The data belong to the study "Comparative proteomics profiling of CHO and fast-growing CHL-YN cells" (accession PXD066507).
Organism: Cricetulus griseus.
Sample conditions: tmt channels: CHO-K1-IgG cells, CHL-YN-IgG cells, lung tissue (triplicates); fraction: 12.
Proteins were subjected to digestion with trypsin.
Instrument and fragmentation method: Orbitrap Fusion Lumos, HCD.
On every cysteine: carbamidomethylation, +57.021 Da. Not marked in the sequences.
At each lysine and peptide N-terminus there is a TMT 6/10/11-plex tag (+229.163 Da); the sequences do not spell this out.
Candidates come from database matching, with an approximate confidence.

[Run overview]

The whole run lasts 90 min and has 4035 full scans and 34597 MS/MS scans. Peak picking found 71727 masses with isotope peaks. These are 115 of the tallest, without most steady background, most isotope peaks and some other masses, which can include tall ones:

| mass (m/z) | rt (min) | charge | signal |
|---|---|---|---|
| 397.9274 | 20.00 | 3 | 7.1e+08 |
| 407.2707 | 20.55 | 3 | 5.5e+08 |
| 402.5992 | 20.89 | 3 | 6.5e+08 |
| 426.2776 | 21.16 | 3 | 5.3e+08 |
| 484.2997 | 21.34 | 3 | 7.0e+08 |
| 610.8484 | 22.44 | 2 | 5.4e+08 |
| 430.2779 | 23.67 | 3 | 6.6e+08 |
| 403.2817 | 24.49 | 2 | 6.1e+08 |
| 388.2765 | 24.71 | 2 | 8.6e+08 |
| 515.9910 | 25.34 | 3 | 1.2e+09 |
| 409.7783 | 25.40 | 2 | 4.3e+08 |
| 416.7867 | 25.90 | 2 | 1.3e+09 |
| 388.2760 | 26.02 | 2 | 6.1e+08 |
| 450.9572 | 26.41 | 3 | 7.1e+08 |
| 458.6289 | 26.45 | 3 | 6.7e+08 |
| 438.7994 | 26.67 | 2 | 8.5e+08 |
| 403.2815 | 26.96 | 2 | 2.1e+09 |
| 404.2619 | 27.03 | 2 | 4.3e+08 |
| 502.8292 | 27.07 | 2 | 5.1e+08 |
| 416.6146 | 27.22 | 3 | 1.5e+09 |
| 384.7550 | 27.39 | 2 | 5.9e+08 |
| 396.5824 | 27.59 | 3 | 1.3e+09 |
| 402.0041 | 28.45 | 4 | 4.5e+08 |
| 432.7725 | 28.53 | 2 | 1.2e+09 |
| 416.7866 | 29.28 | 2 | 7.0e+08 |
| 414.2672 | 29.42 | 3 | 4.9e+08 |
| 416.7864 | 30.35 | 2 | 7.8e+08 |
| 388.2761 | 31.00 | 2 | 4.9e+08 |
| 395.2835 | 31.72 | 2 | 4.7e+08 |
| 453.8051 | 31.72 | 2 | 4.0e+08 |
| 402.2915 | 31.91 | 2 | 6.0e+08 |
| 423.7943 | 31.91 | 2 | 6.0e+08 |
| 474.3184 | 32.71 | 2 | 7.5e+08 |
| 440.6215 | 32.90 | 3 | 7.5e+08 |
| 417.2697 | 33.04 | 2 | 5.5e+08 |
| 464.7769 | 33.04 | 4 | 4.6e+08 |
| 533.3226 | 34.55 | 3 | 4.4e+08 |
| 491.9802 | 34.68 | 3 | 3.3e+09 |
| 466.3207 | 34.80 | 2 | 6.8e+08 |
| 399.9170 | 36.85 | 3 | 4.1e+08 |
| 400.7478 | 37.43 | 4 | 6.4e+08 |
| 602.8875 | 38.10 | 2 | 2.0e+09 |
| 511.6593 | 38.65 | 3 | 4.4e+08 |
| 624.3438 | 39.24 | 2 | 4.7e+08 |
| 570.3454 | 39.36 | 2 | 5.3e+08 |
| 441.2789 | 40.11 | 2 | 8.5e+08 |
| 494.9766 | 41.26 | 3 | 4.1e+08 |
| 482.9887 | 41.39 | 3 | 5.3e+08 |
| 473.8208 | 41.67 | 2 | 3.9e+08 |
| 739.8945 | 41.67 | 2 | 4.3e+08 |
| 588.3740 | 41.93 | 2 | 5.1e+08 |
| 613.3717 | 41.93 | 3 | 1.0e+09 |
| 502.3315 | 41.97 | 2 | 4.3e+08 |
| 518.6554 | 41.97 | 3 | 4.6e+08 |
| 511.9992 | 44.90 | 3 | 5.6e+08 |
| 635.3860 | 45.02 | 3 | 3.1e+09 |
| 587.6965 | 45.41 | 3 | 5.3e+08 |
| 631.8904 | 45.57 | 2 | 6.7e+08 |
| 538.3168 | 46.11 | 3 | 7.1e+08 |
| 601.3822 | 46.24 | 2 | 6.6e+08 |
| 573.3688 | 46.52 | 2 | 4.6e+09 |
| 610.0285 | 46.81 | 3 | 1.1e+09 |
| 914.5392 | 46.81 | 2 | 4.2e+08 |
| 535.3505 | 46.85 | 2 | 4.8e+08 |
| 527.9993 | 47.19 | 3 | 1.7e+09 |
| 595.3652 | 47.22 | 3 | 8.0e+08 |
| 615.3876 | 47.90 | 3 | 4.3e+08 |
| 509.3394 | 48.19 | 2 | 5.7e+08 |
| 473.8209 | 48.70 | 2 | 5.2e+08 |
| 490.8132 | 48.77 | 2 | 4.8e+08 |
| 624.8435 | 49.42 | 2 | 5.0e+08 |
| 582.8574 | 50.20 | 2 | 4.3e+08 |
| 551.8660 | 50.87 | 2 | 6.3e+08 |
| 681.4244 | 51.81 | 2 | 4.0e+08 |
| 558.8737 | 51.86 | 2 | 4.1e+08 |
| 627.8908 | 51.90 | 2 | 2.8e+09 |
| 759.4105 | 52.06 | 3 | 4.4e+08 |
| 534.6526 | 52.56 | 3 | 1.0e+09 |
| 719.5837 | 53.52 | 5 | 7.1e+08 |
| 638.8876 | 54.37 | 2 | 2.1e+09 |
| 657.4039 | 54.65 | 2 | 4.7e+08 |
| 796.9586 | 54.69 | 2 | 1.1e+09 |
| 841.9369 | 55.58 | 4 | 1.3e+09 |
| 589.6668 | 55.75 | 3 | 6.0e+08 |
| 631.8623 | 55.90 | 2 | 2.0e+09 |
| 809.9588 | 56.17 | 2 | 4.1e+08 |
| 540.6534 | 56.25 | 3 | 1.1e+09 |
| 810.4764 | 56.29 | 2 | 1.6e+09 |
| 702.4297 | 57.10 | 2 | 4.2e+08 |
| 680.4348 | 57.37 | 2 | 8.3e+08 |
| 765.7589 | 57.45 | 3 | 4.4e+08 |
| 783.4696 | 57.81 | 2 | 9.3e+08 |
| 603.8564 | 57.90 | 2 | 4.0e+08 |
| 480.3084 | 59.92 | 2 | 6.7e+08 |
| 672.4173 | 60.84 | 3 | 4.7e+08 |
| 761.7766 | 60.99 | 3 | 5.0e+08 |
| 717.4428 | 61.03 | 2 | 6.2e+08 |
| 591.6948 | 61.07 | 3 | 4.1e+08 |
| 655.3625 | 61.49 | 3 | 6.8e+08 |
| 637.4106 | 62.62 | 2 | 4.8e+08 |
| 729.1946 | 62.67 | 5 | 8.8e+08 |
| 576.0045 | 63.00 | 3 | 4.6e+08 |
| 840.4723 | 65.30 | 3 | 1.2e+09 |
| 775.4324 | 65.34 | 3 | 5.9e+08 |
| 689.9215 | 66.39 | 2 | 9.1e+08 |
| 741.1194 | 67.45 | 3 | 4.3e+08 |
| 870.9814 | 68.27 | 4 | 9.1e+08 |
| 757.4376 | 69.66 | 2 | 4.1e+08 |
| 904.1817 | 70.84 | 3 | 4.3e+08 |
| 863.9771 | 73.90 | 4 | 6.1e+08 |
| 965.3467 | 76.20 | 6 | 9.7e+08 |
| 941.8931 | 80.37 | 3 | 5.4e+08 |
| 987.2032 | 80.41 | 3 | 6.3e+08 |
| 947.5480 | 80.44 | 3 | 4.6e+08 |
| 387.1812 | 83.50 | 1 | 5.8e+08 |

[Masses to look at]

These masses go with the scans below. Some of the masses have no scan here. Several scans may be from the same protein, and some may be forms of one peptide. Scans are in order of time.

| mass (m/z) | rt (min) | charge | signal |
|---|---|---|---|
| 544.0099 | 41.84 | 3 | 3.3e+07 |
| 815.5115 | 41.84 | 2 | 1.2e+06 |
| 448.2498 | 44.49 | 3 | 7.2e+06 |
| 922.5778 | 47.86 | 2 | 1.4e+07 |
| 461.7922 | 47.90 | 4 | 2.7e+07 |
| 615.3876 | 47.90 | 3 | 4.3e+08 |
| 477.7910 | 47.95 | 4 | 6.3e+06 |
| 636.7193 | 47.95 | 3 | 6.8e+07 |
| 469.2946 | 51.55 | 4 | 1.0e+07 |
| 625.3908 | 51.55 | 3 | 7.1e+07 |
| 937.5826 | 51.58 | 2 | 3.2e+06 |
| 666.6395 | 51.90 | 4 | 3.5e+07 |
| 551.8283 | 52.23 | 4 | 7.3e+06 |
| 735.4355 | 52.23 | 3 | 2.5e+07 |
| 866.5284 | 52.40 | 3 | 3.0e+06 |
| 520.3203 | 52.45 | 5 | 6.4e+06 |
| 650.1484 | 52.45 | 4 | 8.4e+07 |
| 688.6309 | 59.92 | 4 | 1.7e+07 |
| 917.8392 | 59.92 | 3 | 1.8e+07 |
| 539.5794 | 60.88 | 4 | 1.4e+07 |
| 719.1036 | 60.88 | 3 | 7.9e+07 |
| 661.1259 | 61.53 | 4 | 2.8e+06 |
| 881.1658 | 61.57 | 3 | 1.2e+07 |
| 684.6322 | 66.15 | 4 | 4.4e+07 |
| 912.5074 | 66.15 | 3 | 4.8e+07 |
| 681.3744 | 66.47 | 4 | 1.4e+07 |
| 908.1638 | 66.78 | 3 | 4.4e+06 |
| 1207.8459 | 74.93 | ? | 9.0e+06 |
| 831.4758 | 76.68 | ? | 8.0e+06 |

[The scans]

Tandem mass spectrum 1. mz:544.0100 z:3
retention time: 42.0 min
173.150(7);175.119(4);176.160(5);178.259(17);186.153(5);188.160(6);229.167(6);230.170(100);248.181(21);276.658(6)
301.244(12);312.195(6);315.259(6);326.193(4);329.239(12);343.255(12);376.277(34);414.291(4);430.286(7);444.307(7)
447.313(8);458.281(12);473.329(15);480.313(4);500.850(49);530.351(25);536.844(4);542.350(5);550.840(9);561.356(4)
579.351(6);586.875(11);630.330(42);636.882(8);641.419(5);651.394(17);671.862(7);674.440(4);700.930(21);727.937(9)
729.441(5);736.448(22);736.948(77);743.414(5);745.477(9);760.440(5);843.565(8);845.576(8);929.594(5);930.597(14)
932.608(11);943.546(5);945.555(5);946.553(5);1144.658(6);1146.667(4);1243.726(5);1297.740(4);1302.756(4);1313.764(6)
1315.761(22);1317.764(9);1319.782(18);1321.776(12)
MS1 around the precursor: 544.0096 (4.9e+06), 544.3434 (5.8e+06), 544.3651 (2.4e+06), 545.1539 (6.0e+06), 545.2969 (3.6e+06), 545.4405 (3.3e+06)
Interpreted peaks:
| m/z | ion |
|---|---|
| 376.277 | y1 |
| 473.329 | y2 |
| 530.351 | y3 |
| 444.307 | y4(2+) |
| 500.850 | y5(2+) |
| 586.875 | y7(2+) |
| 651.394 | y8(2+) |
| 329.239 | b1 |
| 458.281 | b2 |
| 630.330 | b4 |
| 743.414 | b5 |
| 550.840 | b6(2+) |
| 579.351 | b7(2+) |
| 301.244 | a1 |
| 430.286 | a2 |
| 230.170 | cleaved tag |
Candidate peptides:
1. VEGDLKGPK - 99%
Protein: Neuroblast differentiation-associated protein AHNAK isoform X20 (Ahnak, A0A9J7GVT0)

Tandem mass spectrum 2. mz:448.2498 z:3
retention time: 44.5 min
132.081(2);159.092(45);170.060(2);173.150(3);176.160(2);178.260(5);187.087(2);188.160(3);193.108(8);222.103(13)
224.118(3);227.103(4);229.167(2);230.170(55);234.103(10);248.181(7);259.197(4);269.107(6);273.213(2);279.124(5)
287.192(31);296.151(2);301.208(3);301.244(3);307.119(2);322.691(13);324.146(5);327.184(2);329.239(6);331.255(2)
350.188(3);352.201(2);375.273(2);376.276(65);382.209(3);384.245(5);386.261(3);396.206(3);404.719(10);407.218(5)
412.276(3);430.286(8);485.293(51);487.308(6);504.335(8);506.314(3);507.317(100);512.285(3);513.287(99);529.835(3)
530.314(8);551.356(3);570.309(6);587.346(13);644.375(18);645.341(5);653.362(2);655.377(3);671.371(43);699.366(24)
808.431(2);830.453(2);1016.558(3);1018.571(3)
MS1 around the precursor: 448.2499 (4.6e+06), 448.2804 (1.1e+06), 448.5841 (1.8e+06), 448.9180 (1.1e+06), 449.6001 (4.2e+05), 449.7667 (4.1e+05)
Interpreted peaks:
| m/z | ion |
|---|---|
| 376.276 | y1 |
| 507.317 | y2 |
| 644.375 | y3 |
| 322.691 | y3(2+) |
| 830.453 | y4 |
| 287.192 | b1 |
| 384.245 | b2 |
| 513.287 | b3 |
| 699.366 | b4 |
| 407.218 | y4-NH3(2+) |
| 259.197 | a1 |
| 485.293 | a3 |
| 671.371 | a4 |
| 227.103 | int PE |
| 269.107 | int HM |
| 296.151 | int WH-CO |
| 324.146 | int WH |
| 159.092 | imm W |
| 230.170 | cleaved tag |
Candidate peptides:
1. GPEWHMK - 99%
Protein: Neuroblast differentiation-associated protein AHNAK isoform X20 (Ahnak, A0A9J7GVT0)

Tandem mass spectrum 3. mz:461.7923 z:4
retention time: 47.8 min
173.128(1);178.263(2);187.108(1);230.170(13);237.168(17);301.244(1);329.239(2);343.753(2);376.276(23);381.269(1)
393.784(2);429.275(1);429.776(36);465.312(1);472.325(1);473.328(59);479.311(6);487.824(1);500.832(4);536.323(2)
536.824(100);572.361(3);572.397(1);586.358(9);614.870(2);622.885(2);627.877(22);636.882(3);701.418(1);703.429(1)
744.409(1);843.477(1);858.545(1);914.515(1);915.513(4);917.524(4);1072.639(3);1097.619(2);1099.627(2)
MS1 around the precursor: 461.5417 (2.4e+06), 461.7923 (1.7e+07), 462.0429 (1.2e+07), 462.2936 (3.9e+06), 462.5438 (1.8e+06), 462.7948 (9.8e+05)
Interpreted peaks:
| m/z | ion |
|---|---|
| 376.276 | y1 |
| 473.328 | y2 |
| 237.168 | y2(2+) |
| 572.397 | y3 |
| 329.239 | b1 |
| 343.753 | b2(2+) |
| 858.545 | b4 |
| 429.776 | b4(2+) |
| 479.311 | b5(2+) |
| 1072.639 | b6 |
| 536.824 | b6(2+) |
| 586.358 | b7(2+) |
| 636.882 | b8(2+) |
| 627.877 | b8-H2O(2+) |
| 301.244 | a1 |
| 230.170 | cleaved tag |
Candidate peptides:
1. VKGDVDVTVPK - 99%
Protein: Neuroblast differentiation-associated protein AHNAK isoform X20 (Ahnak, A0A9J7GVT0)

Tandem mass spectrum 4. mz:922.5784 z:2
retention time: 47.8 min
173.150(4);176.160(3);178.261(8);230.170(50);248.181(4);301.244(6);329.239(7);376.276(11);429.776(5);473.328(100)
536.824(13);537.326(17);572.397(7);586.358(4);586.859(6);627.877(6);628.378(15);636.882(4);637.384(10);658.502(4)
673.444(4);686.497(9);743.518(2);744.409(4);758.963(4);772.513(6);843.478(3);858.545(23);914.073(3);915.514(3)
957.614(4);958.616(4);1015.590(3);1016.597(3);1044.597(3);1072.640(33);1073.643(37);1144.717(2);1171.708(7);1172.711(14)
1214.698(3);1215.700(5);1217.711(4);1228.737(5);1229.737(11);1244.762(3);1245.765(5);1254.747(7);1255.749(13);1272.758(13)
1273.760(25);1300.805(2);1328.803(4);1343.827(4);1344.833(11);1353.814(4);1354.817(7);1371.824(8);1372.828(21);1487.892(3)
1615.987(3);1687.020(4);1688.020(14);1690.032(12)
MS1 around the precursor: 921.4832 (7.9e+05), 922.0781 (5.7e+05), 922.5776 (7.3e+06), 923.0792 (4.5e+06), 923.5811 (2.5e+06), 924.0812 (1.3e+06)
Same neutral mass as scan 3, in a different charge state and at about the same time. Recurring here: scan 3's b4, b6, b6(2+), b7(2+), b8(2+), y1, y2 and y3.
Interpreted peaks:
| m/z | ion |
|---|---|
| 376.276 | y1 |
| 473.328 | y2 |
| 572.397 | y3 |
| 673.444 | y4 |
| 772.513 | y5 |
| 329.239 | b1 |
| 686.497 | b2 |
| 743.518 | b3 |
| 858.545 | b4 |
| 957.614 | b5 |
| 1072.640 | b6 |
| 536.824 | b6(2+) |
| 1171.708 | b7 |
| 586.358 | b7(2+) |
| 1272.758 | b8 |
| 636.882 | b8(2+) |
| 1371.824 | b9 |
| 1254.747 | b8-H2O |
| 627.877 | b8-H2O(2+) |
| 1353.814 | b9-H2O |
| 301.244 | a1 |
| 658.502 | a2 |
| 1244.762 | a8 |
| 1343.827 | a9 |
| 230.170 | cleaved tag |
| 537.326 | b6(2+) 13C |
| 958.616 | b5 13C |
| 1073.643 | b6 13C |
| 1354.817 | b9-H2O 13C |
Candidate peptides:
1. VKGDVDVTVPK - 99%
Protein: Neuroblast differentiation-associated protein AHNAK isoform X20 (Ahnak, A0A9J7GVT0)

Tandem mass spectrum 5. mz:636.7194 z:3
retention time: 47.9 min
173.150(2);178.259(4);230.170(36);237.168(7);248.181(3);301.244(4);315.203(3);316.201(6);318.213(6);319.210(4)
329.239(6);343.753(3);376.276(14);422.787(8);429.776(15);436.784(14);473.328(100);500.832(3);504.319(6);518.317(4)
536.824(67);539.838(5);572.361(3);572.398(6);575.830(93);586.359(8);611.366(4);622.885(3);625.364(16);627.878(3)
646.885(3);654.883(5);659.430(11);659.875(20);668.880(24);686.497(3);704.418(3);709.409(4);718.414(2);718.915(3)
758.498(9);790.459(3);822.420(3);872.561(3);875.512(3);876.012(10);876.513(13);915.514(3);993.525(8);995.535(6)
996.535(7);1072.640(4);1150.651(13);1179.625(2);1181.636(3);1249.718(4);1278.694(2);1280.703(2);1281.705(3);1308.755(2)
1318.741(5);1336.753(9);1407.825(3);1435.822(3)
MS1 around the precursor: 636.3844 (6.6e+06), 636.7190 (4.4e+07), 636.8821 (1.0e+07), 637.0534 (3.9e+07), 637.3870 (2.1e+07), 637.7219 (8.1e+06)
Interpreted peaks:
| m/z | ion |
|---|---|
| 376.276 | y1 |
| 473.328 | y2 |
| 237.168 | y2(2+) |
| 572.398 | y3 |
| 659.430 | y4 |
| 758.498 | y5 |
| 790.459 | y10(2+) |
| 329.239 | b1 |
| 686.497 | b2 |
| 343.753 | b2(2+) |
| 872.561 | b4 |
| 436.784 | b4(2+) |
| 518.317 | b5(2+) |
| 1150.651 | b6 |
| 575.830 | b6(2+) |
| 1249.718 | b7 |
| 625.364 | b7(2+) |
| 1336.753 | b8 |
| 668.880 | b8(2+) |
| 1435.822 | b9 |
| 718.414 | b9(2+) |
| 1318.741 | b8-H2O |
| 659.875 | b8-H2O(2+) |
| 709.409 | b9-H2O(2+) |
| 301.244 | a1 |
| 1308.755 | a8 |
| 1407.825 | a9 |
| 230.170 | cleaved tag |
| 718.915 | b9(2+) 13C |
Candidate peptides:
1. VKGEYDVSVPK - 99%
Protein: Neuroblast differentiation-associated protein AHNAK isoform X20 (Ahnak, A0A9J7GVT0)

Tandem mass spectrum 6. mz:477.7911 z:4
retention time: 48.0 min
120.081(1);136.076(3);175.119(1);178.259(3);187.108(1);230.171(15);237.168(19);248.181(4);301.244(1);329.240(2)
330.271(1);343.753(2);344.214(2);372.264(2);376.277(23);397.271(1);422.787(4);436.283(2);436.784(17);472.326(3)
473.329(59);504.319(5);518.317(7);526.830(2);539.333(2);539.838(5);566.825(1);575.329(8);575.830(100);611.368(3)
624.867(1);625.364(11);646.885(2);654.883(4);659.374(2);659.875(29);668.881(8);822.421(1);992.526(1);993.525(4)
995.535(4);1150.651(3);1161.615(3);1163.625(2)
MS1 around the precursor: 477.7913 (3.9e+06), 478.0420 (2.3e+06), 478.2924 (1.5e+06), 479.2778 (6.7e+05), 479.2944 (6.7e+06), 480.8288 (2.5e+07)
Same neutral mass as scan 5, in a different charge state and at about the same time. Recurring here: that scan's b5(2+), b6, b6(2+), b7(2+), b8(2+), y1, y2 and y2(2+).
Interpreted peaks:
| m/z | ion |
|---|---|
| 376.277 | y1 |
| 473.329 | y2 |
| 237.168 | y2(2+) |
| 329.240 | b1 |
| 343.753 | b2(2+) |
| 372.264 | b3(2+) |
| 436.784 | b4(2+) |
| 518.317 | b5(2+) |
| 1150.651 | b6 |
| 575.830 | b6(2+) |
| 625.364 | b7(2+) |
| 668.881 | b8(2+) |
| 566.825 | b6-H2O(2+) |
| 659.875 | b8-H2O(2+) |
| 301.244 | a1 |
| 187.108 | int VS |
| 136.076 | imm Y |
| 230.171 | cleaved tag |
Candidate peptides:
1. VKGEYDVSVPK - 99%
Protein: Neuroblast differentiation-associated protein AHNAK isoform X20 (Ahnak, A0A9J7GVT0)

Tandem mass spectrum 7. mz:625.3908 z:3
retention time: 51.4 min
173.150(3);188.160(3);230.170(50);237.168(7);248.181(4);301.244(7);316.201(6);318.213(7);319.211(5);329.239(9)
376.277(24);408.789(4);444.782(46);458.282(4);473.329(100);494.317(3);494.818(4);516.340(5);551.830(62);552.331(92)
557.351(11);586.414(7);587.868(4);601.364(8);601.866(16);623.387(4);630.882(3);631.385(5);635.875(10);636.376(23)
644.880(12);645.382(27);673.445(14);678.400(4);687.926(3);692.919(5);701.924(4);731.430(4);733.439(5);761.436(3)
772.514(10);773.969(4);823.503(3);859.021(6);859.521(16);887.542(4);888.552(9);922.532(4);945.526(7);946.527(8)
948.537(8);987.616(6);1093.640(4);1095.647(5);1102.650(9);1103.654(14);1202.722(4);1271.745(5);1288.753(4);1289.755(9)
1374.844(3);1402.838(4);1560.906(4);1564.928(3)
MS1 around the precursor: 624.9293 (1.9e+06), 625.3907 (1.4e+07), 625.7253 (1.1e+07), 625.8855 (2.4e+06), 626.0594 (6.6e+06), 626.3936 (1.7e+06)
Interpreted peaks:
| m/z | ion |
|---|---|
| 376.277 | y1 |
| 473.329 | y2 |
| 237.168 | y2(2+) |
| 586.414 | y3 |
| 673.445 | y4 |
| 772.514 | y5 |
| 887.542 | y6 |
| 329.239 | b1 |
| 888.552 | b4 |
| 444.782 | b4(2+) |
| 987.616 | b5 |
| 494.317 | b5(2+) |
| 1102.650 | b6 |
| 551.830 | b6(2+) |
| 601.364 | b7(2+) |
| 1288.753 | b8 |
| 644.880 | b8(2+) |
| 635.875 | b8-H2O(2+) |
| 301.244 | a1 |
| 230.170 | cleaved tag |
Candidate peptides:
1. VKSDVDVSLPK - 99%
Protein: Neuroblast differentiation-associated protein AHNAK isoform X20 (Ahnak, A0A9J7GVT0)

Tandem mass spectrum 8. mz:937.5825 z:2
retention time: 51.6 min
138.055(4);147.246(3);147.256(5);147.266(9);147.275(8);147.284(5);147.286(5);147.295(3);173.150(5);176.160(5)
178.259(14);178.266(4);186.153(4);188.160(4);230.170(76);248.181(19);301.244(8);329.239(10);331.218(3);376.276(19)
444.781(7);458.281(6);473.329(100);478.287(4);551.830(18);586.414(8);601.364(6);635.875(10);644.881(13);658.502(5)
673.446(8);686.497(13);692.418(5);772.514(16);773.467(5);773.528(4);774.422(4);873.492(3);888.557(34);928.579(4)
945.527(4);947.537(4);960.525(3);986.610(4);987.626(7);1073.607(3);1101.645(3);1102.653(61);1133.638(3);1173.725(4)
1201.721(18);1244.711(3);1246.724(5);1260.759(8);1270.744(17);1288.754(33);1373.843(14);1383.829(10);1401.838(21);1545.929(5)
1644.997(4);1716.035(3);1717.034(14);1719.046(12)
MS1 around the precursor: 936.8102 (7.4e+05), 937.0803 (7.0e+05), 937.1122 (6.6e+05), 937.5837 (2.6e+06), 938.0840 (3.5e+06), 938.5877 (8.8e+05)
The same neutral mass as scan 7, at another charge and at about the same time. The peaks in common include scan 7's b7(2+), b8, b8(2+), y1, y2, y3, y4 and y5.
Interpreted peaks:
| m/z | ion |
|---|---|
| 376.276 | y1 |
| 473.329 | y2 |
| 586.414 | y3 |
| 673.446 | y4 |
| 772.514 | y5 |
| 986.610 | y7 |
| 1101.645 | y8 |
| 1545.929 | y10 |
| 773.467 | y10(2+) |
| 329.239 | b1 |
| 686.497 | b2 |
| 773.528 | b3 |
| 888.557 | b4 |
| 987.626 | b5 |
| 1102.653 | b6 |
| 551.830 | b6(2+) |
| 1201.721 | b7 |
| 601.364 | b7(2+) |
| 1288.754 | b8 |
| 644.881 | b8(2+) |
| 1401.838 | b9 |
| 1270.744 | b8-H2O |
| 635.875 | b8-H2O(2+) |
| 1383.829 | b9-H2O |
| 692.418 | b9-H2O(2+) |
| 301.244 | a1 |
| 658.502 | a2 |
| 1173.725 | a7 |
| 1260.759 | a8 |
| 1373.843 | a9 |
| 928.579 | precursor-H2O(2+) |
| 230.170 | cleaved tag |
Candidate peptides:
1. VKSDVDVSLPK - 99%
Protein: Neuroblast differentiation-associated protein AHNAK isoform X20 (Ahnak, A0A9J7GVT0)

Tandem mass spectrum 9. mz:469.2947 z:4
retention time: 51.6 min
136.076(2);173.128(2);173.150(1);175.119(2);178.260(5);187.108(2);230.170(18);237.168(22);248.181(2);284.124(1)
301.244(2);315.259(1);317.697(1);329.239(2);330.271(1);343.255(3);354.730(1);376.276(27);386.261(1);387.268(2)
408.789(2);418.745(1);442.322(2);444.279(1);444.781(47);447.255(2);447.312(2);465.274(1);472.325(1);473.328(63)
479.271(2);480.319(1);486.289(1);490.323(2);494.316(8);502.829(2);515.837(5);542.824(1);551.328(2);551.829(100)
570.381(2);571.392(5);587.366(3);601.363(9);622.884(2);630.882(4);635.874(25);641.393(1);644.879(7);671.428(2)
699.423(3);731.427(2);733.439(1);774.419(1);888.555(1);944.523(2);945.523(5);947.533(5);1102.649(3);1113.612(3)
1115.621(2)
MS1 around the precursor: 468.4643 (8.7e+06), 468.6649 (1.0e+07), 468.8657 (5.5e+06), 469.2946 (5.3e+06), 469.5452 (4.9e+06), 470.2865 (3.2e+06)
The same neutral mass as scan 8, in a different charge state and at about the same time. Recurring here: that scan's b1, b4, b6, b6(2+), b7(2+), b8(2+), y1 and y2.
Interpreted peaks:
| m/z | ion |
|---|---|
| 376.276 | y1 |
| 473.328 | y2 |
| 237.168 | y2(2+) |
| 329.239 | b1 |
| 387.268 | b3(2+) |
| 888.555 | b4 |
| 444.781 | b4(2+) |
| 494.316 | b5(2+) |
| 1102.649 | b6 |
| 551.829 | b6(2+) |
| 601.363 | b7(2+) |
| 644.879 | b8(2+) |
| 542.824 | b6-H2O(2+) |
| 635.874 | b8-H2O(2+) |
| 301.244 | a1 |
| 187.108 | int VS |
| 230.170 | cleaved tag |
Candidate peptides:
1. VKSDVDVSLPK - 99%
Protein: Neuroblast differentiation-associated protein AHNAK isoform X20 (Ahnak, A0A9J7GVT0)

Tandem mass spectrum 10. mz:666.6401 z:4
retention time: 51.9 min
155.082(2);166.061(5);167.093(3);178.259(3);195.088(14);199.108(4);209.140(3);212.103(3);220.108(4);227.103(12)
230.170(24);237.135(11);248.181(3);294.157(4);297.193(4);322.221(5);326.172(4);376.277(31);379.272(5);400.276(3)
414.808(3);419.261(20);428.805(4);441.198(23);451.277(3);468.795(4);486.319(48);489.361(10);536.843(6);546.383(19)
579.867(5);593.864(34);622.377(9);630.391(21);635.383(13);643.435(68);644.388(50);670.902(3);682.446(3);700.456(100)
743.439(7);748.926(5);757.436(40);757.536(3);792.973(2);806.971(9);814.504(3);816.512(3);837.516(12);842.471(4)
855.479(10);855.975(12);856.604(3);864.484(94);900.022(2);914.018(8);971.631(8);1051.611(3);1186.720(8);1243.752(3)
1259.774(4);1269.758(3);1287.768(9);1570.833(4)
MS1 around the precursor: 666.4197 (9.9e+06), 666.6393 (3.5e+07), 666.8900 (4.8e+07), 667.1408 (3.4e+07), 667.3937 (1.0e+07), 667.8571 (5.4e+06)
Interpreted peaks:
| m/z | ion |
|---|---|
| 376.277 | y1 |
| 489.361 | y2 |
| 546.383 | y3 |
| 643.435 | y4 |
| 322.221 | y4(2+) |
| 700.456 | y5 |
| 837.516 | y6 |
| 419.261 | y6(2+) |
| 468.795 | y7(2+) |
| 1051.611 | y8 |
| 400.276 | b2 |
| 757.536 | b3 |
| 379.272 | b3(2+) |
| 856.604 | b4 |
| 428.805 | b4(2+) |
| 971.631 | b5 |
| 486.319 | b5(2+) |
| 536.843 | b6(2+) |
| 1186.720 | b7 |
| 593.864 | b7(2+) |
| 1287.768 | b8 |
| 644.388 | b8(2+) |
| 757.436 | b10(2+) |
| 806.971 | b11(2+) |
| 864.484 | b12(2+) |
| 914.018 | b13(2+) |
| 1269.758 | b8-H2O |
| 635.383 | b8-H2O(2+) |
| 748.926 | b10-NH3(2+) |
| 855.479 | b12-H2O(2+) |
| 855.975 | b12-NH3(2+) |
| 1259.774 | a8 |
| 155.082 | int GP |
| 167.093 | int HG-CO |
| 195.088 | int HG |
| 199.108 | int TP |
| 209.140 | int VH-CO |
| 212.103 | int GPG |
| 227.103 | int PE |
| 237.135 | int VH |
| 294.157 | int VHG |
| 326.172 | int PEV |
| 441.198 | int PEVD |
| 230.170 | cleaved tag |
Candidate peptides:
1. GLKVDTNTPEVDVHGPGLK - 99%
Protein: Neuroblast differentiation-associated protein AHNAK isoform X20 (Ahnak, A0A9J7GVT0)

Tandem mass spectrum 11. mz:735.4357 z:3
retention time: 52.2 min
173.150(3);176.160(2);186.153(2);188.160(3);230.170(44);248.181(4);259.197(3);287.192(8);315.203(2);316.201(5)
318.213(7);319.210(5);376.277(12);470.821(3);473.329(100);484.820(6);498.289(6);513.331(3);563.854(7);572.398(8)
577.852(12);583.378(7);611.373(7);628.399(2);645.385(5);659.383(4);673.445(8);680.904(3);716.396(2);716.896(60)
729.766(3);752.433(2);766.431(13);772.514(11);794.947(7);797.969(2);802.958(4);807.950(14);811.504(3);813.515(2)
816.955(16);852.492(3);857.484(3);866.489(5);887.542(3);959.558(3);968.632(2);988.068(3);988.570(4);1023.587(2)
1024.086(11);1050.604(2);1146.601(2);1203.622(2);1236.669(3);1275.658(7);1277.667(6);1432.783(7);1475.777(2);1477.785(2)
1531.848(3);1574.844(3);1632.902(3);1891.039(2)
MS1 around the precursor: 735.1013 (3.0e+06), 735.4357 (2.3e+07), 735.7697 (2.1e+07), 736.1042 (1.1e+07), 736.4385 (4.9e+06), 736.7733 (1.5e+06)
Interpreted peaks:
| m/z | ion |
|---|---|
| 376.277 | y1 |
| 473.329 | y2 |
| 572.398 | y3 |
| 673.445 | y4 |
| 772.514 | y5 |
| 887.542 | y6 |
| 1050.604 | y7 |
| 1236.669 | y9 |
| 959.558 | y13(2+) |
| 287.192 | b1 |
| 498.289 | b3 |
| 611.373 | b4 |
| 968.632 | b5 |
| 484.820 | b5(2+) |
| 513.331 | b6(2+) |
| 577.852 | b7(2+) |
| 659.383 | b8(2+) |
| 1432.783 | b9 |
| 716.896 | b9(2+) |
| 1531.848 | b10 |
| 766.431 | b10(2+) |
| 1632.902 | b11 |
| 816.955 | b11(2+) |
| 866.489 | b12(2+) |
| 807.950 | b11-H2O(2+) |
| 857.484 | b12-H2O(2+) |
| 259.197 | a1 |
| 583.378 | a4 |
| 729.766 | precursor-NH3(3+) |
| 230.170 | cleaved tag |
Candidate peptides:
1. GPNIKGEYDVTVPK - 99%
Protein: Neuroblast differentiation-associated protein AHNAK isoform X20 (Ahnak, A0A9J7GVT0)

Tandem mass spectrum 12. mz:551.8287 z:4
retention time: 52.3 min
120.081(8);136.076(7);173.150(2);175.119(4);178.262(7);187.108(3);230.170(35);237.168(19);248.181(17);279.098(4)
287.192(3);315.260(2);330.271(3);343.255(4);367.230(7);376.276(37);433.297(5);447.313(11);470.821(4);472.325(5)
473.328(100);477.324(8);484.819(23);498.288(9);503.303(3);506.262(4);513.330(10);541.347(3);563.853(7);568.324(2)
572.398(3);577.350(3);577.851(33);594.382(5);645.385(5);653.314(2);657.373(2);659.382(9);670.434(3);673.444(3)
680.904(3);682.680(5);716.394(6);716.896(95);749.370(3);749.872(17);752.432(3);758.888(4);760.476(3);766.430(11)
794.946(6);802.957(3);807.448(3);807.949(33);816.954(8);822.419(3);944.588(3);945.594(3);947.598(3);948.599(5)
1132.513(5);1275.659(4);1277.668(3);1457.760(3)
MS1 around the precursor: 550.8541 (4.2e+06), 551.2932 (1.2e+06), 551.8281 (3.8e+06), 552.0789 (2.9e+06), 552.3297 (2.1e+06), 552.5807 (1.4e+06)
Same neutral mass as scan 11, in a different charge state and at about the same time. Shared peaks include that scan's b8(2+), b9(2+), b10(2+), b11(2+), y1, y2, y3 and y4.
Interpreted peaks:
| m/z | ion |
|---|---|
| 376.276 | y1 |
| 473.328 | y2 |
| 237.168 | y2(2+) |
| 572.398 | y3 |
| 673.444 | y4 |
| 287.192 | b1 |
| 498.288 | b3 |
| 484.819 | b5(2+) |
| 513.330 | b6(2+) |
| 577.851 | b7(2+) |
| 659.382 | b8(2+) |
| 716.896 | b9(2+) |
| 766.430 | b10(2+) |
| 816.954 | b11(2+) |
| 807.949 | b11-H2O(2+) |
| 279.098 | int YD |
| 136.076 | imm Y |
| 230.170 | cleaved tag |
Candidate peptides:
1. GPNIKGEYDVTVPK - 99%
Protein: Neuroblast differentiation-associated protein AHNAK isoform X20 (Ahnak, A0A9J7GVT0)

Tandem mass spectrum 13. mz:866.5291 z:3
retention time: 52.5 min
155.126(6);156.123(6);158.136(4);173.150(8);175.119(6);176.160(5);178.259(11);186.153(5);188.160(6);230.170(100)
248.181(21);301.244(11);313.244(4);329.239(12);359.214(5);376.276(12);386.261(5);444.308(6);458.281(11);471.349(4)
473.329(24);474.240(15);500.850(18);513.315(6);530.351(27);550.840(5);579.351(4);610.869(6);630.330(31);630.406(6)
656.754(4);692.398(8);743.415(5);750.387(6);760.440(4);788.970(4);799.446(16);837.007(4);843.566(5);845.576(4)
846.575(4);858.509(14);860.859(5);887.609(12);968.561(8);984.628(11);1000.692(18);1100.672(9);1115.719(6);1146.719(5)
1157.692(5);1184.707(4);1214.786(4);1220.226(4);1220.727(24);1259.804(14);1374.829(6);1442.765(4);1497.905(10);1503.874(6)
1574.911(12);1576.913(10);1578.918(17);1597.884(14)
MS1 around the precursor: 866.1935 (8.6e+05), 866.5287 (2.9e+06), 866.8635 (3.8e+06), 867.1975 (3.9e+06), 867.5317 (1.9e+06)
Interpreted peaks:
| m/z | ion |
|---|---|
| 376.276 | y1 |
| 473.329 | y2 |
| 530.351 | y3 |
| 887.609 | y4 |
| 444.308 | y4(2+) |
| 1000.692 | y5 |
| 500.850 | y5(2+) |
| 1115.719 | y6 |
| 1214.786 | y7 |
| 1497.905 | y10 |
| 984.628 | y12(2+) |
| 329.239 | b1 |
| 458.281 | b2 |
| 630.330 | b4 |
| 743.415 | b5 |
| 1100.672 | b6 |
| 550.840 | b6(2+) |
| 1157.692 | b7 |
| 579.351 | b7(2+) |
| 692.398 | b9(2+) |
| 1597.884 | b11 |
| 799.446 | b11(2+) |
| 301.244 | a1 |
| 860.859 | precursor-NH3(3+) |
| 471.349 | int LK |
| 230.170 | cleaved tag |
Candidate peptides:
1. VEGDLKGPEVDIKGPK - 99%
Protein: Neuroblast differentiation-associated protein AHNAK isoform X20 (Ahnak, A0A9J7GVT0)
Further peaks fit a co-eluting peptide: EDLYLKPIQR/2 at m/z 867.02, with y1 175.119, b2 474.240, y4 513.315, b4 750.387, y7 1146.719, b6 1220.727, y8 1259.804, y9 1374.829

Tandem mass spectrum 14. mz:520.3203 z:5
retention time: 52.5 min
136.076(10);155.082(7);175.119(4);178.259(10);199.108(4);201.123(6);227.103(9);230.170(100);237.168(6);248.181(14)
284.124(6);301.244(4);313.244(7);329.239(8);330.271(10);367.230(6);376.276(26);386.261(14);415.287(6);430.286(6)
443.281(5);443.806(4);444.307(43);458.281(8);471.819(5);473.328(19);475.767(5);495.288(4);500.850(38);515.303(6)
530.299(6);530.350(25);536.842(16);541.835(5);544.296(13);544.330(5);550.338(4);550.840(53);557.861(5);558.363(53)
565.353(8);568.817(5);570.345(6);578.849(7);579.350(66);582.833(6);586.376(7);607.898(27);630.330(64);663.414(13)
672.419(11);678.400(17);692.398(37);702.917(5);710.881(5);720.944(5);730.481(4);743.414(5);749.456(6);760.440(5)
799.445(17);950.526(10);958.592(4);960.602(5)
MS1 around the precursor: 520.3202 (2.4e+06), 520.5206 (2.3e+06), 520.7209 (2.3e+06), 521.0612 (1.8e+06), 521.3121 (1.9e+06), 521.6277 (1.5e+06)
Same neutral mass as scan 13, in a different charge state and at about the same time. Recurring here: scan 13's b7(2+), b9(2+), b11(2+), y1, y2, y3, y4(2+) and y5(2+).
Interpreted peaks:
| m/z | ion |
|---|---|
| 376.276 | y1 |
| 473.328 | y2 |
| 237.168 | y2(2+) |
| 530.350 | y3 |
| 444.307 | y4(2+) |
| 500.850 | y5(2+) |
| 558.363 | y6(2+) |
| 607.898 | y7(2+) |
| 672.419 | y8(2+) |
| 720.944 | y9(2+) |
| 749.456 | y10(2+) |
| 329.239 | b1 |
| 458.281 | b2 |
| 515.303 | b3 |
| 630.330 | b4 |
| 743.414 | b5 |
| 550.840 | b6(2+) |
| 579.350 | b7(2+) |
| 692.398 | b9(2+) |
| 799.445 | b11(2+) |
| 663.414 | y8-H2O(2+) |
| 541.835 | b6-H2O(2+) |
| 570.345 | b7-H2O(2+) |
| 301.244 | a1 |
| 430.286 | a2 |
| 155.082 | int GP |
| 199.108 | int PE-CO |
| 227.103 | int PE |
| 284.124 | int GPE |
| 415.287 | int KG |
| 586.376 | int DLK |
| 230.170 | cleaved tag |
Candidate peptides:
1. VEGDLKGPEVDIKGPK - 99%
Protein: Neuroblast differentiation-associated protein AHNAK isoform X20 (Ahnak, A0A9J7GVT0)

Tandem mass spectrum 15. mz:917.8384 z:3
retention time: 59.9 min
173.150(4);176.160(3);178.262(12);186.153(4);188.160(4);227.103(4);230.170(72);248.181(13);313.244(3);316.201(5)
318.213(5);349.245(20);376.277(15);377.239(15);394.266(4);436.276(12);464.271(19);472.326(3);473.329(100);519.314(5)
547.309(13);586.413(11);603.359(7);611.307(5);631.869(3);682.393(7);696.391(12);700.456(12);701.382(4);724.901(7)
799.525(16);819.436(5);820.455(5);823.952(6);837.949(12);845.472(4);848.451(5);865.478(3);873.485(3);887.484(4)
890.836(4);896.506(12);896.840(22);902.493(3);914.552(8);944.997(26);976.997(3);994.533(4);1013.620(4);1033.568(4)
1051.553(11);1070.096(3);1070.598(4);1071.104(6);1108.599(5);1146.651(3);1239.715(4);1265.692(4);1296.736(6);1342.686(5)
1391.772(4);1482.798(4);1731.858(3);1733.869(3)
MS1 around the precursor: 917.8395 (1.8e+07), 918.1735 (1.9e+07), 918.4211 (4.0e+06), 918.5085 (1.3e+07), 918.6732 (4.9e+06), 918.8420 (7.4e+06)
Interpreted peaks:
| m/z | ion |
|---|---|
| 376.277 | y1 |
| 473.329 | y2 |
| 586.413 | y3 |
| 700.456 | y4 |
| 799.525 | y5 |
| 914.552 | y6 |
| 1013.620 | y7 |
| 1239.715 | y9 |
| 1296.736 | y10 |
| 1482.798 | y12 |
| 1071.104 | y16(2+) |
| 377.239 | b1 |
| 464.271 | b2 |
| 611.307 | b3 |
| 976.997 | b14(2+) |
| 547.309 | b3-CH4SO |
| 701.382 | b5-CH4SO |
| 848.451 | b6-CH4SO |
| 1391.772 | b9-CH4SO |
| 349.245 | a1 |
| 436.276 | a2 |
| 896.506 | precursor-CH4SO(3+) |
| 227.103 | int PE |
| 845.472 | int PGFKGE |
| 230.170 | cleaved tag |
| 896.840 | precursor-CH4SO(3+) 13C |
Candidate peptides:
1. FSM[Oxidation]PGFKGEGPEVDVNLPK - 99%
Protein: Neuroblast differentiation-associated protein AHNAK isoform X20 (Ahnak, A0A9J7GVT0)

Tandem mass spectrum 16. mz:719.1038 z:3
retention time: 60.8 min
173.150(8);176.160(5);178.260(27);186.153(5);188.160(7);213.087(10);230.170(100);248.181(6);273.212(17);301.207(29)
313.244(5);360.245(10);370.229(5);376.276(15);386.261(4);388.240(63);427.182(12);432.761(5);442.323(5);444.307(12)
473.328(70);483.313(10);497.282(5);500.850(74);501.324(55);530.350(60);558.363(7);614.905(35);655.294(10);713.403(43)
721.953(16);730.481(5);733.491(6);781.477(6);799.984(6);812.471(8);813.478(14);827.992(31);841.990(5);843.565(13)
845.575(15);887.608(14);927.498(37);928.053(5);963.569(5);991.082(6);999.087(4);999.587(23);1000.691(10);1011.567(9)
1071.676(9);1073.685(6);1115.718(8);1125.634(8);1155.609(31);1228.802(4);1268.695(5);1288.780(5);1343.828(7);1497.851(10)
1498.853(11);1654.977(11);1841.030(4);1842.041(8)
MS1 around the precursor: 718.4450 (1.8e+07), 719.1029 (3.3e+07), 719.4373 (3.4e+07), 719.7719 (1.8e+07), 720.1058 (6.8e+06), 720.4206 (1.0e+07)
Interpreted peaks:
| m/z | ion |
|---|---|
| 376.276 | y1 |
| 473.328 | y2 |
| 530.350 | y3 |
| 887.608 | y4 |
| 444.307 | y4(2+) |
| 1000.691 | y5 |
| 500.850 | y5(2+) |
| 1115.718 | y6 |
| 558.363 | y6(2+) |
| 1228.802 | y7 |
| 614.905 | y7(2+) |
| 1343.828 | y8 |
| 721.953 | y9(2+) |
| 1654.977 | y11 |
| 827.992 | y11(2+) |
| 928.053 | y13(2+) |
| 301.207 | b1 |
| 388.240 | b2 |
| 501.324 | b3 |
| 713.403 | b5 |
| 812.471 | b6 |
| 927.498 | b7 |
| 1155.609 | b9 |
| 1268.695 | b10 |
| 813.478 | b11(2+) |
| 841.990 | b12(2+) |
| 370.229 | b2-H2O |
| 483.313 | b3-H2O |
| 273.212 | a1 |
| 360.245 | a2 |
| 213.087 | int PD |
| 427.182 | int PDVD |
| 655.294 | int PDVDLD |
| 230.170 | cleaved tag |
Candidate peptides:
1. ASLPDVDLDLKGPK - 99%
Protein: Neuroblast differentiation-associated protein AHNAK isoform X20 (Ahnak, A0A9J7GVT0)

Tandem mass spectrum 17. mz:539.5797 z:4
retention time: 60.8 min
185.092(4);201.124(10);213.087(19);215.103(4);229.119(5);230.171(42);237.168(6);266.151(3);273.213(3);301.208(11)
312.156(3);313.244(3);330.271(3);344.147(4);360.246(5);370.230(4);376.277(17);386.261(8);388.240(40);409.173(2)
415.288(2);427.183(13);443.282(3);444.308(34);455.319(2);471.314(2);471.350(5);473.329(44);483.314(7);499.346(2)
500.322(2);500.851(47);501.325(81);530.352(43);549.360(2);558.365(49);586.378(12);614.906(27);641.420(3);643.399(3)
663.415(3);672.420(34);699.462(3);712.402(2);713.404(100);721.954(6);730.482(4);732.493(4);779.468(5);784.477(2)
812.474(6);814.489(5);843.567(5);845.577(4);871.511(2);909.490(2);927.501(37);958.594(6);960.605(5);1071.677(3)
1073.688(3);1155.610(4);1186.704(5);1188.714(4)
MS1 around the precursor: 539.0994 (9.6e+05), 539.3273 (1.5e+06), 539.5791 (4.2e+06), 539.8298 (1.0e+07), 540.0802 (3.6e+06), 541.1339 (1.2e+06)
The same neutral mass as scan 16, in a different charge state and at about the same time. The peaks in common include scan 16's y1, y2, y3, y4(2+), y5(2+), y6(2+), y7(2+) and y9(2+).
Interpreted peaks:
| m/z | ion |
|---|---|
| 376.277 | y1 |
| 473.329 | y2 |
| 237.168 | y2(2+) |
| 530.352 | y3 |
| 444.308 | y4(2+) |
| 500.851 | y5(2+) |
| 558.365 | y6(2+) |
| 614.906 | y7(2+) |
| 672.420 | y8(2+) |
| 721.954 | y9(2+) |
| 779.468 | y10(2+) |
| 301.208 | b1 |
| 388.240 | b2 |
| 501.325 | b3 |
| 713.404 | b5 |
| 812.474 | b6 |
| 927.501 | b7 |
| 1155.610 | b9 |
| 455.319 | y2-H2O |
| 549.360 | y6-H2O(2+) |
| 663.415 | y8-H2O(2+) |
| 370.230 | b2-H2O |
| 483.314 | b3-H2O |
| 909.490 | b7-H2O |
| 273.213 | a1 |
| 360.246 | a2 |
| 784.477 | a6 |
| 185.092 | int PD-CO |
| 201.124 | int SL |
| 213.087 | int PD |
| 215.103 | int DV |
| 229.119 | int DL |
| 312.156 | int PDV |
| 344.147 | int DLD |
| 415.288 | int KG |
| 427.183 | int PDVD |
| 471.350 | int LK |
| 586.378 | int DLK |
| 643.399 | int DLKG |
| 699.462 | int LDLK |
| 230.171 | cleaved tag |
Candidate peptides:
1. ASLPDVDLDLKGPK - 99%
Protein: Neuroblast differentiation-associated protein AHNAK isoform X20 (Ahnak, A0A9J7GVT0)

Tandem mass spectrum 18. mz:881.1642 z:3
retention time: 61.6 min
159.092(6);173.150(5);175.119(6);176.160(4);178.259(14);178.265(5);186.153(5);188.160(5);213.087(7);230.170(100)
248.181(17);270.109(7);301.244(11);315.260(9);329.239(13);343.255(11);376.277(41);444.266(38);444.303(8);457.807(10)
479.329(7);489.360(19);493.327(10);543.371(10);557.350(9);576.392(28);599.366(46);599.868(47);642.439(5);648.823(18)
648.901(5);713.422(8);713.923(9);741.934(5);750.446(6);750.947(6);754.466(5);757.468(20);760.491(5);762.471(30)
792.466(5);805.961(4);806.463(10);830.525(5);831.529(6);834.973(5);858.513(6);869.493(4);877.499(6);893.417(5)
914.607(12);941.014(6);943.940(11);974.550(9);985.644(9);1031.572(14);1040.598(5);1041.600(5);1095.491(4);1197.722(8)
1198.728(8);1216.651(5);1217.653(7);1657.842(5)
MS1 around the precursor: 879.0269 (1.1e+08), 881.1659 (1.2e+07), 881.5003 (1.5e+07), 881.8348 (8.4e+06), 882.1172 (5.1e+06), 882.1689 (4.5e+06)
Interpreted peaks:
| m/z | ion |
|---|---|
| 376.277 | y1 |
| 489.360 | y2 |
| 576.392 | y3 |
| 762.471 | y4 |
| 877.499 | y5 |
| 974.550 | y6 |
| 1031.572 | y7 |
| 1216.651 | y9 |
| 329.239 | b1 |
| 444.266 | b2 |
| 557.350 | b3 |
| 914.607 | b4 |
| 457.807 | b4(2+) |
| 985.644 | b5 |
| 493.327 | b5(2+) |
| 1197.722 | b7 |
| 599.366 | b7(2+) |
| 648.901 | b8(2+) |
| 713.422 | b9(2+) |
| 741.934 | b10(2+) |
| 805.961 | b11(2+) |
| 301.244 | a1 |
| 213.087 | int PD |
| 270.109 | int GPD |
| 159.092 | imm W |
| 230.170 | cleaved tag |
| 599.868 | b7(2+) 13C |
| 713.923 | b9(2+) 13C |
| 1198.728 | b7 13C |
| 1217.653 | y9 13C |
Candidate peptides:
1. VDIKAPDVEGQGPDWSLK - 99%
Protein: Neuroblast differentiation-associated protein AHNAK isoform X20 (Ahnak, A0A9J7GVT0)

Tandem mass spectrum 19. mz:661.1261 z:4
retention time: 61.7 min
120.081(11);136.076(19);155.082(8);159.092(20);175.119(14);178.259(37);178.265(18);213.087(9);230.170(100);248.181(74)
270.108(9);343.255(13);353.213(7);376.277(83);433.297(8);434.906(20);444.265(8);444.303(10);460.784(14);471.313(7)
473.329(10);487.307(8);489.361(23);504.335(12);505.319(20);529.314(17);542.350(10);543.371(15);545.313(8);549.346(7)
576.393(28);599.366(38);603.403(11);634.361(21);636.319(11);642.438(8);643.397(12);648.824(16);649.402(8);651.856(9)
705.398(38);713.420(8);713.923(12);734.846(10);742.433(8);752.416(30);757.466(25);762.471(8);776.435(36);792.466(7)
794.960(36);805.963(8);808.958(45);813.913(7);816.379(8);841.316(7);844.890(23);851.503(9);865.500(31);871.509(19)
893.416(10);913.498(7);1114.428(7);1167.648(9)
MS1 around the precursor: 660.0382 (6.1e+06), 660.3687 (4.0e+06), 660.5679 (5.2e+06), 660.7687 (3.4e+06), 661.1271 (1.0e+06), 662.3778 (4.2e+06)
The same neutral mass as scan 18, in a different charge state and at about the same time. Recurring here: scan 18's b2, b7(2+), b9(2+), b11(2+), y1, y2, y3 and y4.
Interpreted peaks:
| m/z | ion |
|---|---|
| 376.277 | y1 |
| 489.361 | y2 |
| 576.393 | y3 |
| 762.471 | y4 |
| 444.265 | b2 |
| 599.366 | b7(2+) |
| 713.420 | b9(2+) |
| 805.963 | b11(2+) |
| 159.092 | imm W |
| 230.170 | cleaved tag |
| 713.923 | b9(2+) 13C |
Candidate peptides:
1. VDIKAPDVEGQGPDWSLK - 90%
Protein: Neuroblast differentiation-associated protein AHNAK isoform X20 (Ahnak, A0A9J7GVT0)

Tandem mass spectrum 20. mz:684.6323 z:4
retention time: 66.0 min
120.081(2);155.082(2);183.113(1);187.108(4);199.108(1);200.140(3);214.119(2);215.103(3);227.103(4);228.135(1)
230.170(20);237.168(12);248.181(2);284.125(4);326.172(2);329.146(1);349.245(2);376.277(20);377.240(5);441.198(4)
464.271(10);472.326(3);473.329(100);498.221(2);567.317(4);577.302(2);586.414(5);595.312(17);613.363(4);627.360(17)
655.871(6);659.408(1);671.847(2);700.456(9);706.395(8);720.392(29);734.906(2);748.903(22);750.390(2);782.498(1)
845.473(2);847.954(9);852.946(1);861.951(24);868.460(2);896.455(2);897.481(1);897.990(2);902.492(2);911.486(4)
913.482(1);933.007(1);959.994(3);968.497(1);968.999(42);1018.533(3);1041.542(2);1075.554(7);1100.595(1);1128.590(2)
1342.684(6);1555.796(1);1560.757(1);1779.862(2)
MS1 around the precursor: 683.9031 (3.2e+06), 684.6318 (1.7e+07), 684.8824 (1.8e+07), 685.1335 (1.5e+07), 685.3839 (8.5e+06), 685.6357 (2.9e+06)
Compared with scan 15, this peptide measures about 15.99 Da lighter. Recurring here: that scan's b1, b2, y1, y2, y3 and y4. Shifted by that mass, divided by the ion's charge: scan 15's b3 to 595.312, b14(2+) to 968.999.
Interpreted peaks:
| m/z | ion |
|---|---|
| 376.277 | y1 |
| 473.329 | y2 |
| 237.168 | y2(2+) |
| 586.414 | y3 |
| 700.456 | y4 |
| 377.240 | b1 |
| 464.271 | b2 |
| 595.312 | b3 |
| 896.455 | b6 |
| 627.360 | b7(2+) |
| 655.871 | b8(2+) |
| 720.392 | b9(2+) |
| 748.903 | b10(2+) |
| 861.951 | b12(2+) |
| 911.486 | b13(2+) |
| 968.999 | b14(2+) |
| 1018.533 | b15(2+) |
| 1075.554 | b16(2+) |
| 782.498 | y5-NH3 |
| 577.302 | b3-H2O |
| 852.946 | b12-H2O(2+) |
| 959.994 | b14-H2O(2+) |
| 349.245 | a1 |
| 567.317 | a3 |
| 868.460 | a6 |
| 155.082 | int PG |
| 187.108 | int VD-CO |
| 199.108 | int PE-CO |
| 200.140 | int NL-CO |
| 214.119 | int VN |
| 215.103 | int VD |
| 227.103 | int PE |
| 228.135 | int NL |
| 284.125 | int EGP |
| 326.172 | int PEV |
| 329.146 | int DVN |
| 441.198 | int PEVD |
| 659.408 | int PGFK |
| 845.473 | int PGFKGE |
| 120.081 | imm F |
| 230.170 | cleaved tag |
Candidate peptides:
1. FSMPGFKGEGPEVDVNLPK - 99%
Protein: Neuroblast differentiation-associated protein AHNAK isoform X20 (Ahnak, A0A9J7GVT0)

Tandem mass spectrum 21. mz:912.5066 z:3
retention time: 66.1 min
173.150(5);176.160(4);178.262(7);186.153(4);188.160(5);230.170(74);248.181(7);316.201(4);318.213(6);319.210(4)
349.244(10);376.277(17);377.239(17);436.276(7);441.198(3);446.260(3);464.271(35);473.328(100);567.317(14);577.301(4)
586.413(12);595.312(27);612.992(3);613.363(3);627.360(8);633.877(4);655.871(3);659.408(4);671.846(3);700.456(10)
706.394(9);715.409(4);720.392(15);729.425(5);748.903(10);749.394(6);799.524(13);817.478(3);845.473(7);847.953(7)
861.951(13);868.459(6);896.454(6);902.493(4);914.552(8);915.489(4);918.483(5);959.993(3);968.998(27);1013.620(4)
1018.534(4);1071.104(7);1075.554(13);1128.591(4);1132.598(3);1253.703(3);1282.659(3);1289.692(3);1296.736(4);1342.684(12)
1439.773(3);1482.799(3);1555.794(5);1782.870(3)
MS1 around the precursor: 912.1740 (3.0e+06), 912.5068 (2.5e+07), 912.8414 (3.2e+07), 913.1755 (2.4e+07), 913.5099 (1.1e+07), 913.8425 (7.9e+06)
The same neutral mass as scan 20, in a different charge state and at about the same time. The peaks in common include scan 20's b12(2+), b14(2+), b15(2+), b16(2+), y1, y2, y3 and y4.
Interpreted peaks:
| m/z | ion |
|---|---|
| 376.277 | y1 |
| 473.328 | y2 |
| 586.413 | y3 |
| 700.456 | y4 |
| 799.524 | y5 |
| 914.552 | y6 |
| 1013.620 | y7 |
| 1296.736 | y10 |
| 1482.799 | y12 |
| 1071.104 | y16(2+) |
| 377.239 | b1 |
| 464.271 | b2 |
| 595.312 | b3 |
| 896.454 | b6 |
| 1253.703 | b7 |
| 627.360 | b7(2+) |
| 655.871 | b8(2+) |
| 1439.773 | b9 |
| 720.392 | b9(2+) |
| 748.903 | b10(2+) |
| 861.951 | b12(2+) |
| 968.998 | b14(2+) |
| 1018.534 | b15(2+) |
| 1075.554 | b16(2+) |
| 446.260 | b2-H2O |
| 577.301 | b3-H2O |
| 959.993 | b14-H2O(2+) |
| 349.244 | a1 |
| 436.276 | a2 |
| 567.317 | a3 |
| 868.459 | a6 |
| 441.198 | int PEVD |
| 659.408 | int PGFK |
| 845.473 | int PGFKGE |
| 230.170 | cleaved tag |
Candidate peptides:
1. FSMPGFKGEGPEVDVNLPK - 99%
Protein: Neuroblast differentiation-associated protein AHNAK isoform X20 (Ahnak, A0A9J7GVT0)

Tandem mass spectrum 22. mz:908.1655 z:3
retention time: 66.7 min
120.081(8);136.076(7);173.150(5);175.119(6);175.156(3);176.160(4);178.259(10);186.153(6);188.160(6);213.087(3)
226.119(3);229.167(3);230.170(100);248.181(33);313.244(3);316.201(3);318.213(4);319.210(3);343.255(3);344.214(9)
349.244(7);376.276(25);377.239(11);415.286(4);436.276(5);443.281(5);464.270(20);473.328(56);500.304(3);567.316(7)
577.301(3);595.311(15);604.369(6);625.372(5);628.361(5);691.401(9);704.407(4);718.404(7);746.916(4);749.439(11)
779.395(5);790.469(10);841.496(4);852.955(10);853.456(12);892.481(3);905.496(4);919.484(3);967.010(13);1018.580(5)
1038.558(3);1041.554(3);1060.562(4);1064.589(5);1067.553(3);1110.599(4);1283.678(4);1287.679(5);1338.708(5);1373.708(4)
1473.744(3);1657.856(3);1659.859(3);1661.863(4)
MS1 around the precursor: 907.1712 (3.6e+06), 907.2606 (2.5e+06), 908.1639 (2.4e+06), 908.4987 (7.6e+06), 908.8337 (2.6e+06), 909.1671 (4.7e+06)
Interpreted peaks:
| m/z | ion |
|---|---|
| 376.276 | y1 |
| 473.328 | y2 |
| 604.369 | y3 |
| 691.401 | y4 |
| 790.469 | y5 |
| 905.496 | y6 |
| 1018.580 | y7 |
| 1287.679 | y10 |
| 1473.744 | y12 |
| 1064.589 | y16(2+) |
| 377.239 | b1 |
| 464.270 | b2 |
| 595.311 | b3 |
| 779.395 | b5 |
| 892.481 | b6 |
| 625.372 | b7(2+) |
| 718.404 | b9(2+) |
| 746.916 | b10(2+) |
| 852.955 | b12(2+) |
| 967.010 | b14(2+) |
| 577.301 | b3-H2O |
| 349.244 | a1 |
| 436.276 | a2 |
| 213.087 | int PD |
| 415.286 | int KG |
| 841.496 | int PSLKGE |
| 120.081 | imm F |
| 230.170 | cleaved tag |
| 853.456 | b12(2+) 13C |
Candidate peptides:
1. FSMPSLKGEGPDLDVSMPK - 99%
Protein: Neuroblast differentiation-associated protein AHNAK isoform X20 (Ahnak, A0A9J7GVT0)

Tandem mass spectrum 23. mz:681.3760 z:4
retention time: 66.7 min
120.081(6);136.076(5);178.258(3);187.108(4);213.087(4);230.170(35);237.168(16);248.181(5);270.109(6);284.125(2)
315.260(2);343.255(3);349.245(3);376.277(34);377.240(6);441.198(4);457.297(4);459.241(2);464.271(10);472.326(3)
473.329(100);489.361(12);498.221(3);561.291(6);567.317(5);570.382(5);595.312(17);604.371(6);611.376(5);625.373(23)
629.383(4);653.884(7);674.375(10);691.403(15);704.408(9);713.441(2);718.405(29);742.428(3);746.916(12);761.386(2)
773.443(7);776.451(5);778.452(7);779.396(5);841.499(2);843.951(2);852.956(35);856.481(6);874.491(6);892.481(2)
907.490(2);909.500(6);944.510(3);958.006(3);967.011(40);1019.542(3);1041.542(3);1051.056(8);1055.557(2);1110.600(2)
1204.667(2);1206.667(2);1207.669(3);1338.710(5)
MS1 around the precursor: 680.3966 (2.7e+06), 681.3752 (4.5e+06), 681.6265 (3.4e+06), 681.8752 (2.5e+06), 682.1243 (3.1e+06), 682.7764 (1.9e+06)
Same neutral mass as scan 22, at another charge and at about the same time. Shared peaks include scan 22's b9(2+), b10(2+), b12(2+), b14(2+), y1, y2, y3 and y4.
Interpreted peaks:
| m/z | ion |
|---|---|
| 376.277 | y1 |
| 473.329 | y2 |
| 237.168 | y2(2+) |
| 604.371 | y3 |
| 691.403 | y4 |
| 377.240 | b1 |
| 464.271 | b2 |
| 595.312 | b3 |
| 779.396 | b5 |
| 892.481 | b6 |
| 625.373 | b7(2+) |
| 653.884 | b8(2+) |
| 718.405 | b9(2+) |
| 746.916 | b10(2+) |
| 852.956 | b12(2+) |
| 909.500 | b13(2+) |
| 967.011 | b14(2+) |
| 674.375 | y4-NH3 |
| 773.443 | y5-NH3 |
| 907.490 | y13-NH3(2+) |
| 761.386 | b5-H2O |
| 843.951 | b12-H2O(2+) |
| 958.006 | b14-H2O(2+) |
| 1051.056 | b16-H2O(2+) |
| 349.245 | a1 |
| 187.108 | int VS |
| 213.087 | int PD |
| 270.109 | int GPD |
| 284.125 | int EGP |
| 441.198 | int PDLD |
| 841.499 | int PSLKGE |
| 120.081 | imm F |
| 230.170 | cleaved tag |
Candidate peptides:
1. FSMPSLKGEGPDLDVSMPK - 99%
Protein: Neuroblast differentiation-associated protein AHNAK isoform X20 (Ahnak, A0A9J7GVT0)

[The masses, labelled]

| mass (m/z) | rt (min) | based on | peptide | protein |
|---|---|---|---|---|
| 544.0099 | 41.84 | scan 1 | VEGDLKGPK | Ahnak |
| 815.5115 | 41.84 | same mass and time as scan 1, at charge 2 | VEGDLKGPK | Ahnak |
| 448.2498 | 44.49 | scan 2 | GPEWHMK | Ahnak |
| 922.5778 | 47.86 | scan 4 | VKGDVDVTVPK | Ahnak |
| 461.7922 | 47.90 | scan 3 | VKGDVDVTVPK | Ahnak |
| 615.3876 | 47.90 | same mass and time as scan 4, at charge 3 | VKGDVDVTVPK | Ahnak |
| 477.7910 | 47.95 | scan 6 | VKGEYDVSVPK | Ahnak |
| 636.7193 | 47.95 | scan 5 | VKGEYDVSVPK | Ahnak |
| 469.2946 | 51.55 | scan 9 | VKSDVDVSLPK | Ahnak |
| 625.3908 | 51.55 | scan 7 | VKSDVDVSLPK | Ahnak |
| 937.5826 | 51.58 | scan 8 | VKSDVDVSLPK | Ahnak |
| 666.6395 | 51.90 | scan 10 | GLKVDTNTPEVDVHGPGLK | Ahnak |
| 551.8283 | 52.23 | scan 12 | GPNIKGEYDVTVPK | Ahnak |
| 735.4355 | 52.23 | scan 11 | GPNIKGEYDVTVPK | Ahnak |
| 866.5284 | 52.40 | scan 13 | VEGDLKGPEVDIKGPK | Ahnak |
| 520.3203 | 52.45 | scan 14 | VEGDLKGPEVDIKGPK | Ahnak |
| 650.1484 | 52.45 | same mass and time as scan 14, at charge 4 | VEGDLKGPEVDIKGPK | Ahnak |
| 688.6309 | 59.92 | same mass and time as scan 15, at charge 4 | FSM[Oxidation]PGFKGEGPEVDVNLPK | Ahnak |
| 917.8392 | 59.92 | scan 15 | FSM[Oxidation]PGFKGEGPEVDVNLPK | Ahnak |
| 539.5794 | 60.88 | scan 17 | ASLPDVDLDLKGPK | Ahnak |
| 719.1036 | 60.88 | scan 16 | ASLPDVDLDLKGPK | Ahnak |
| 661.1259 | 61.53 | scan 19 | VDIKAPDVEGQGPDWSLK | Ahnak |
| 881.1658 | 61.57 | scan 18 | VDIKAPDVEGQGPDWSLK | Ahnak |
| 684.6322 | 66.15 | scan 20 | FSMPGFKGEGPEVDVNLPK | Ahnak |
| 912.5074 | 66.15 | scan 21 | FSMPGFKGEGPEVDVNLPK | Ahnak |
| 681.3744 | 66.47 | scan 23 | FSMPSLKGEGPDLDVSMPK | Ahnak |
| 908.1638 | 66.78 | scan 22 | FSMPSLKGEGPDLDVSMPK | Ahnak |
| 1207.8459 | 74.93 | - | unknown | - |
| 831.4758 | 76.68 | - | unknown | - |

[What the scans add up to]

- Scans 1, 2, 3, 4, 5, 6, 7, 8, 9, 10, 11, 12, 13, 14, 15, 16, 17, 18, 19, 20, 21, 22 and 23: 12 peptides of Neuroblast differentiation-associated protein AHNAK isoform X20 (Ahnak, A0A9J7GVT0). These scans cover residues 730-748, 870-876, 957-979, 1006-1024, 1067-1080, 1108-1125, 1209-1219, 1262-1280, 1346-1361, 1591-1601 and 1717-1727 of its 5551 residues.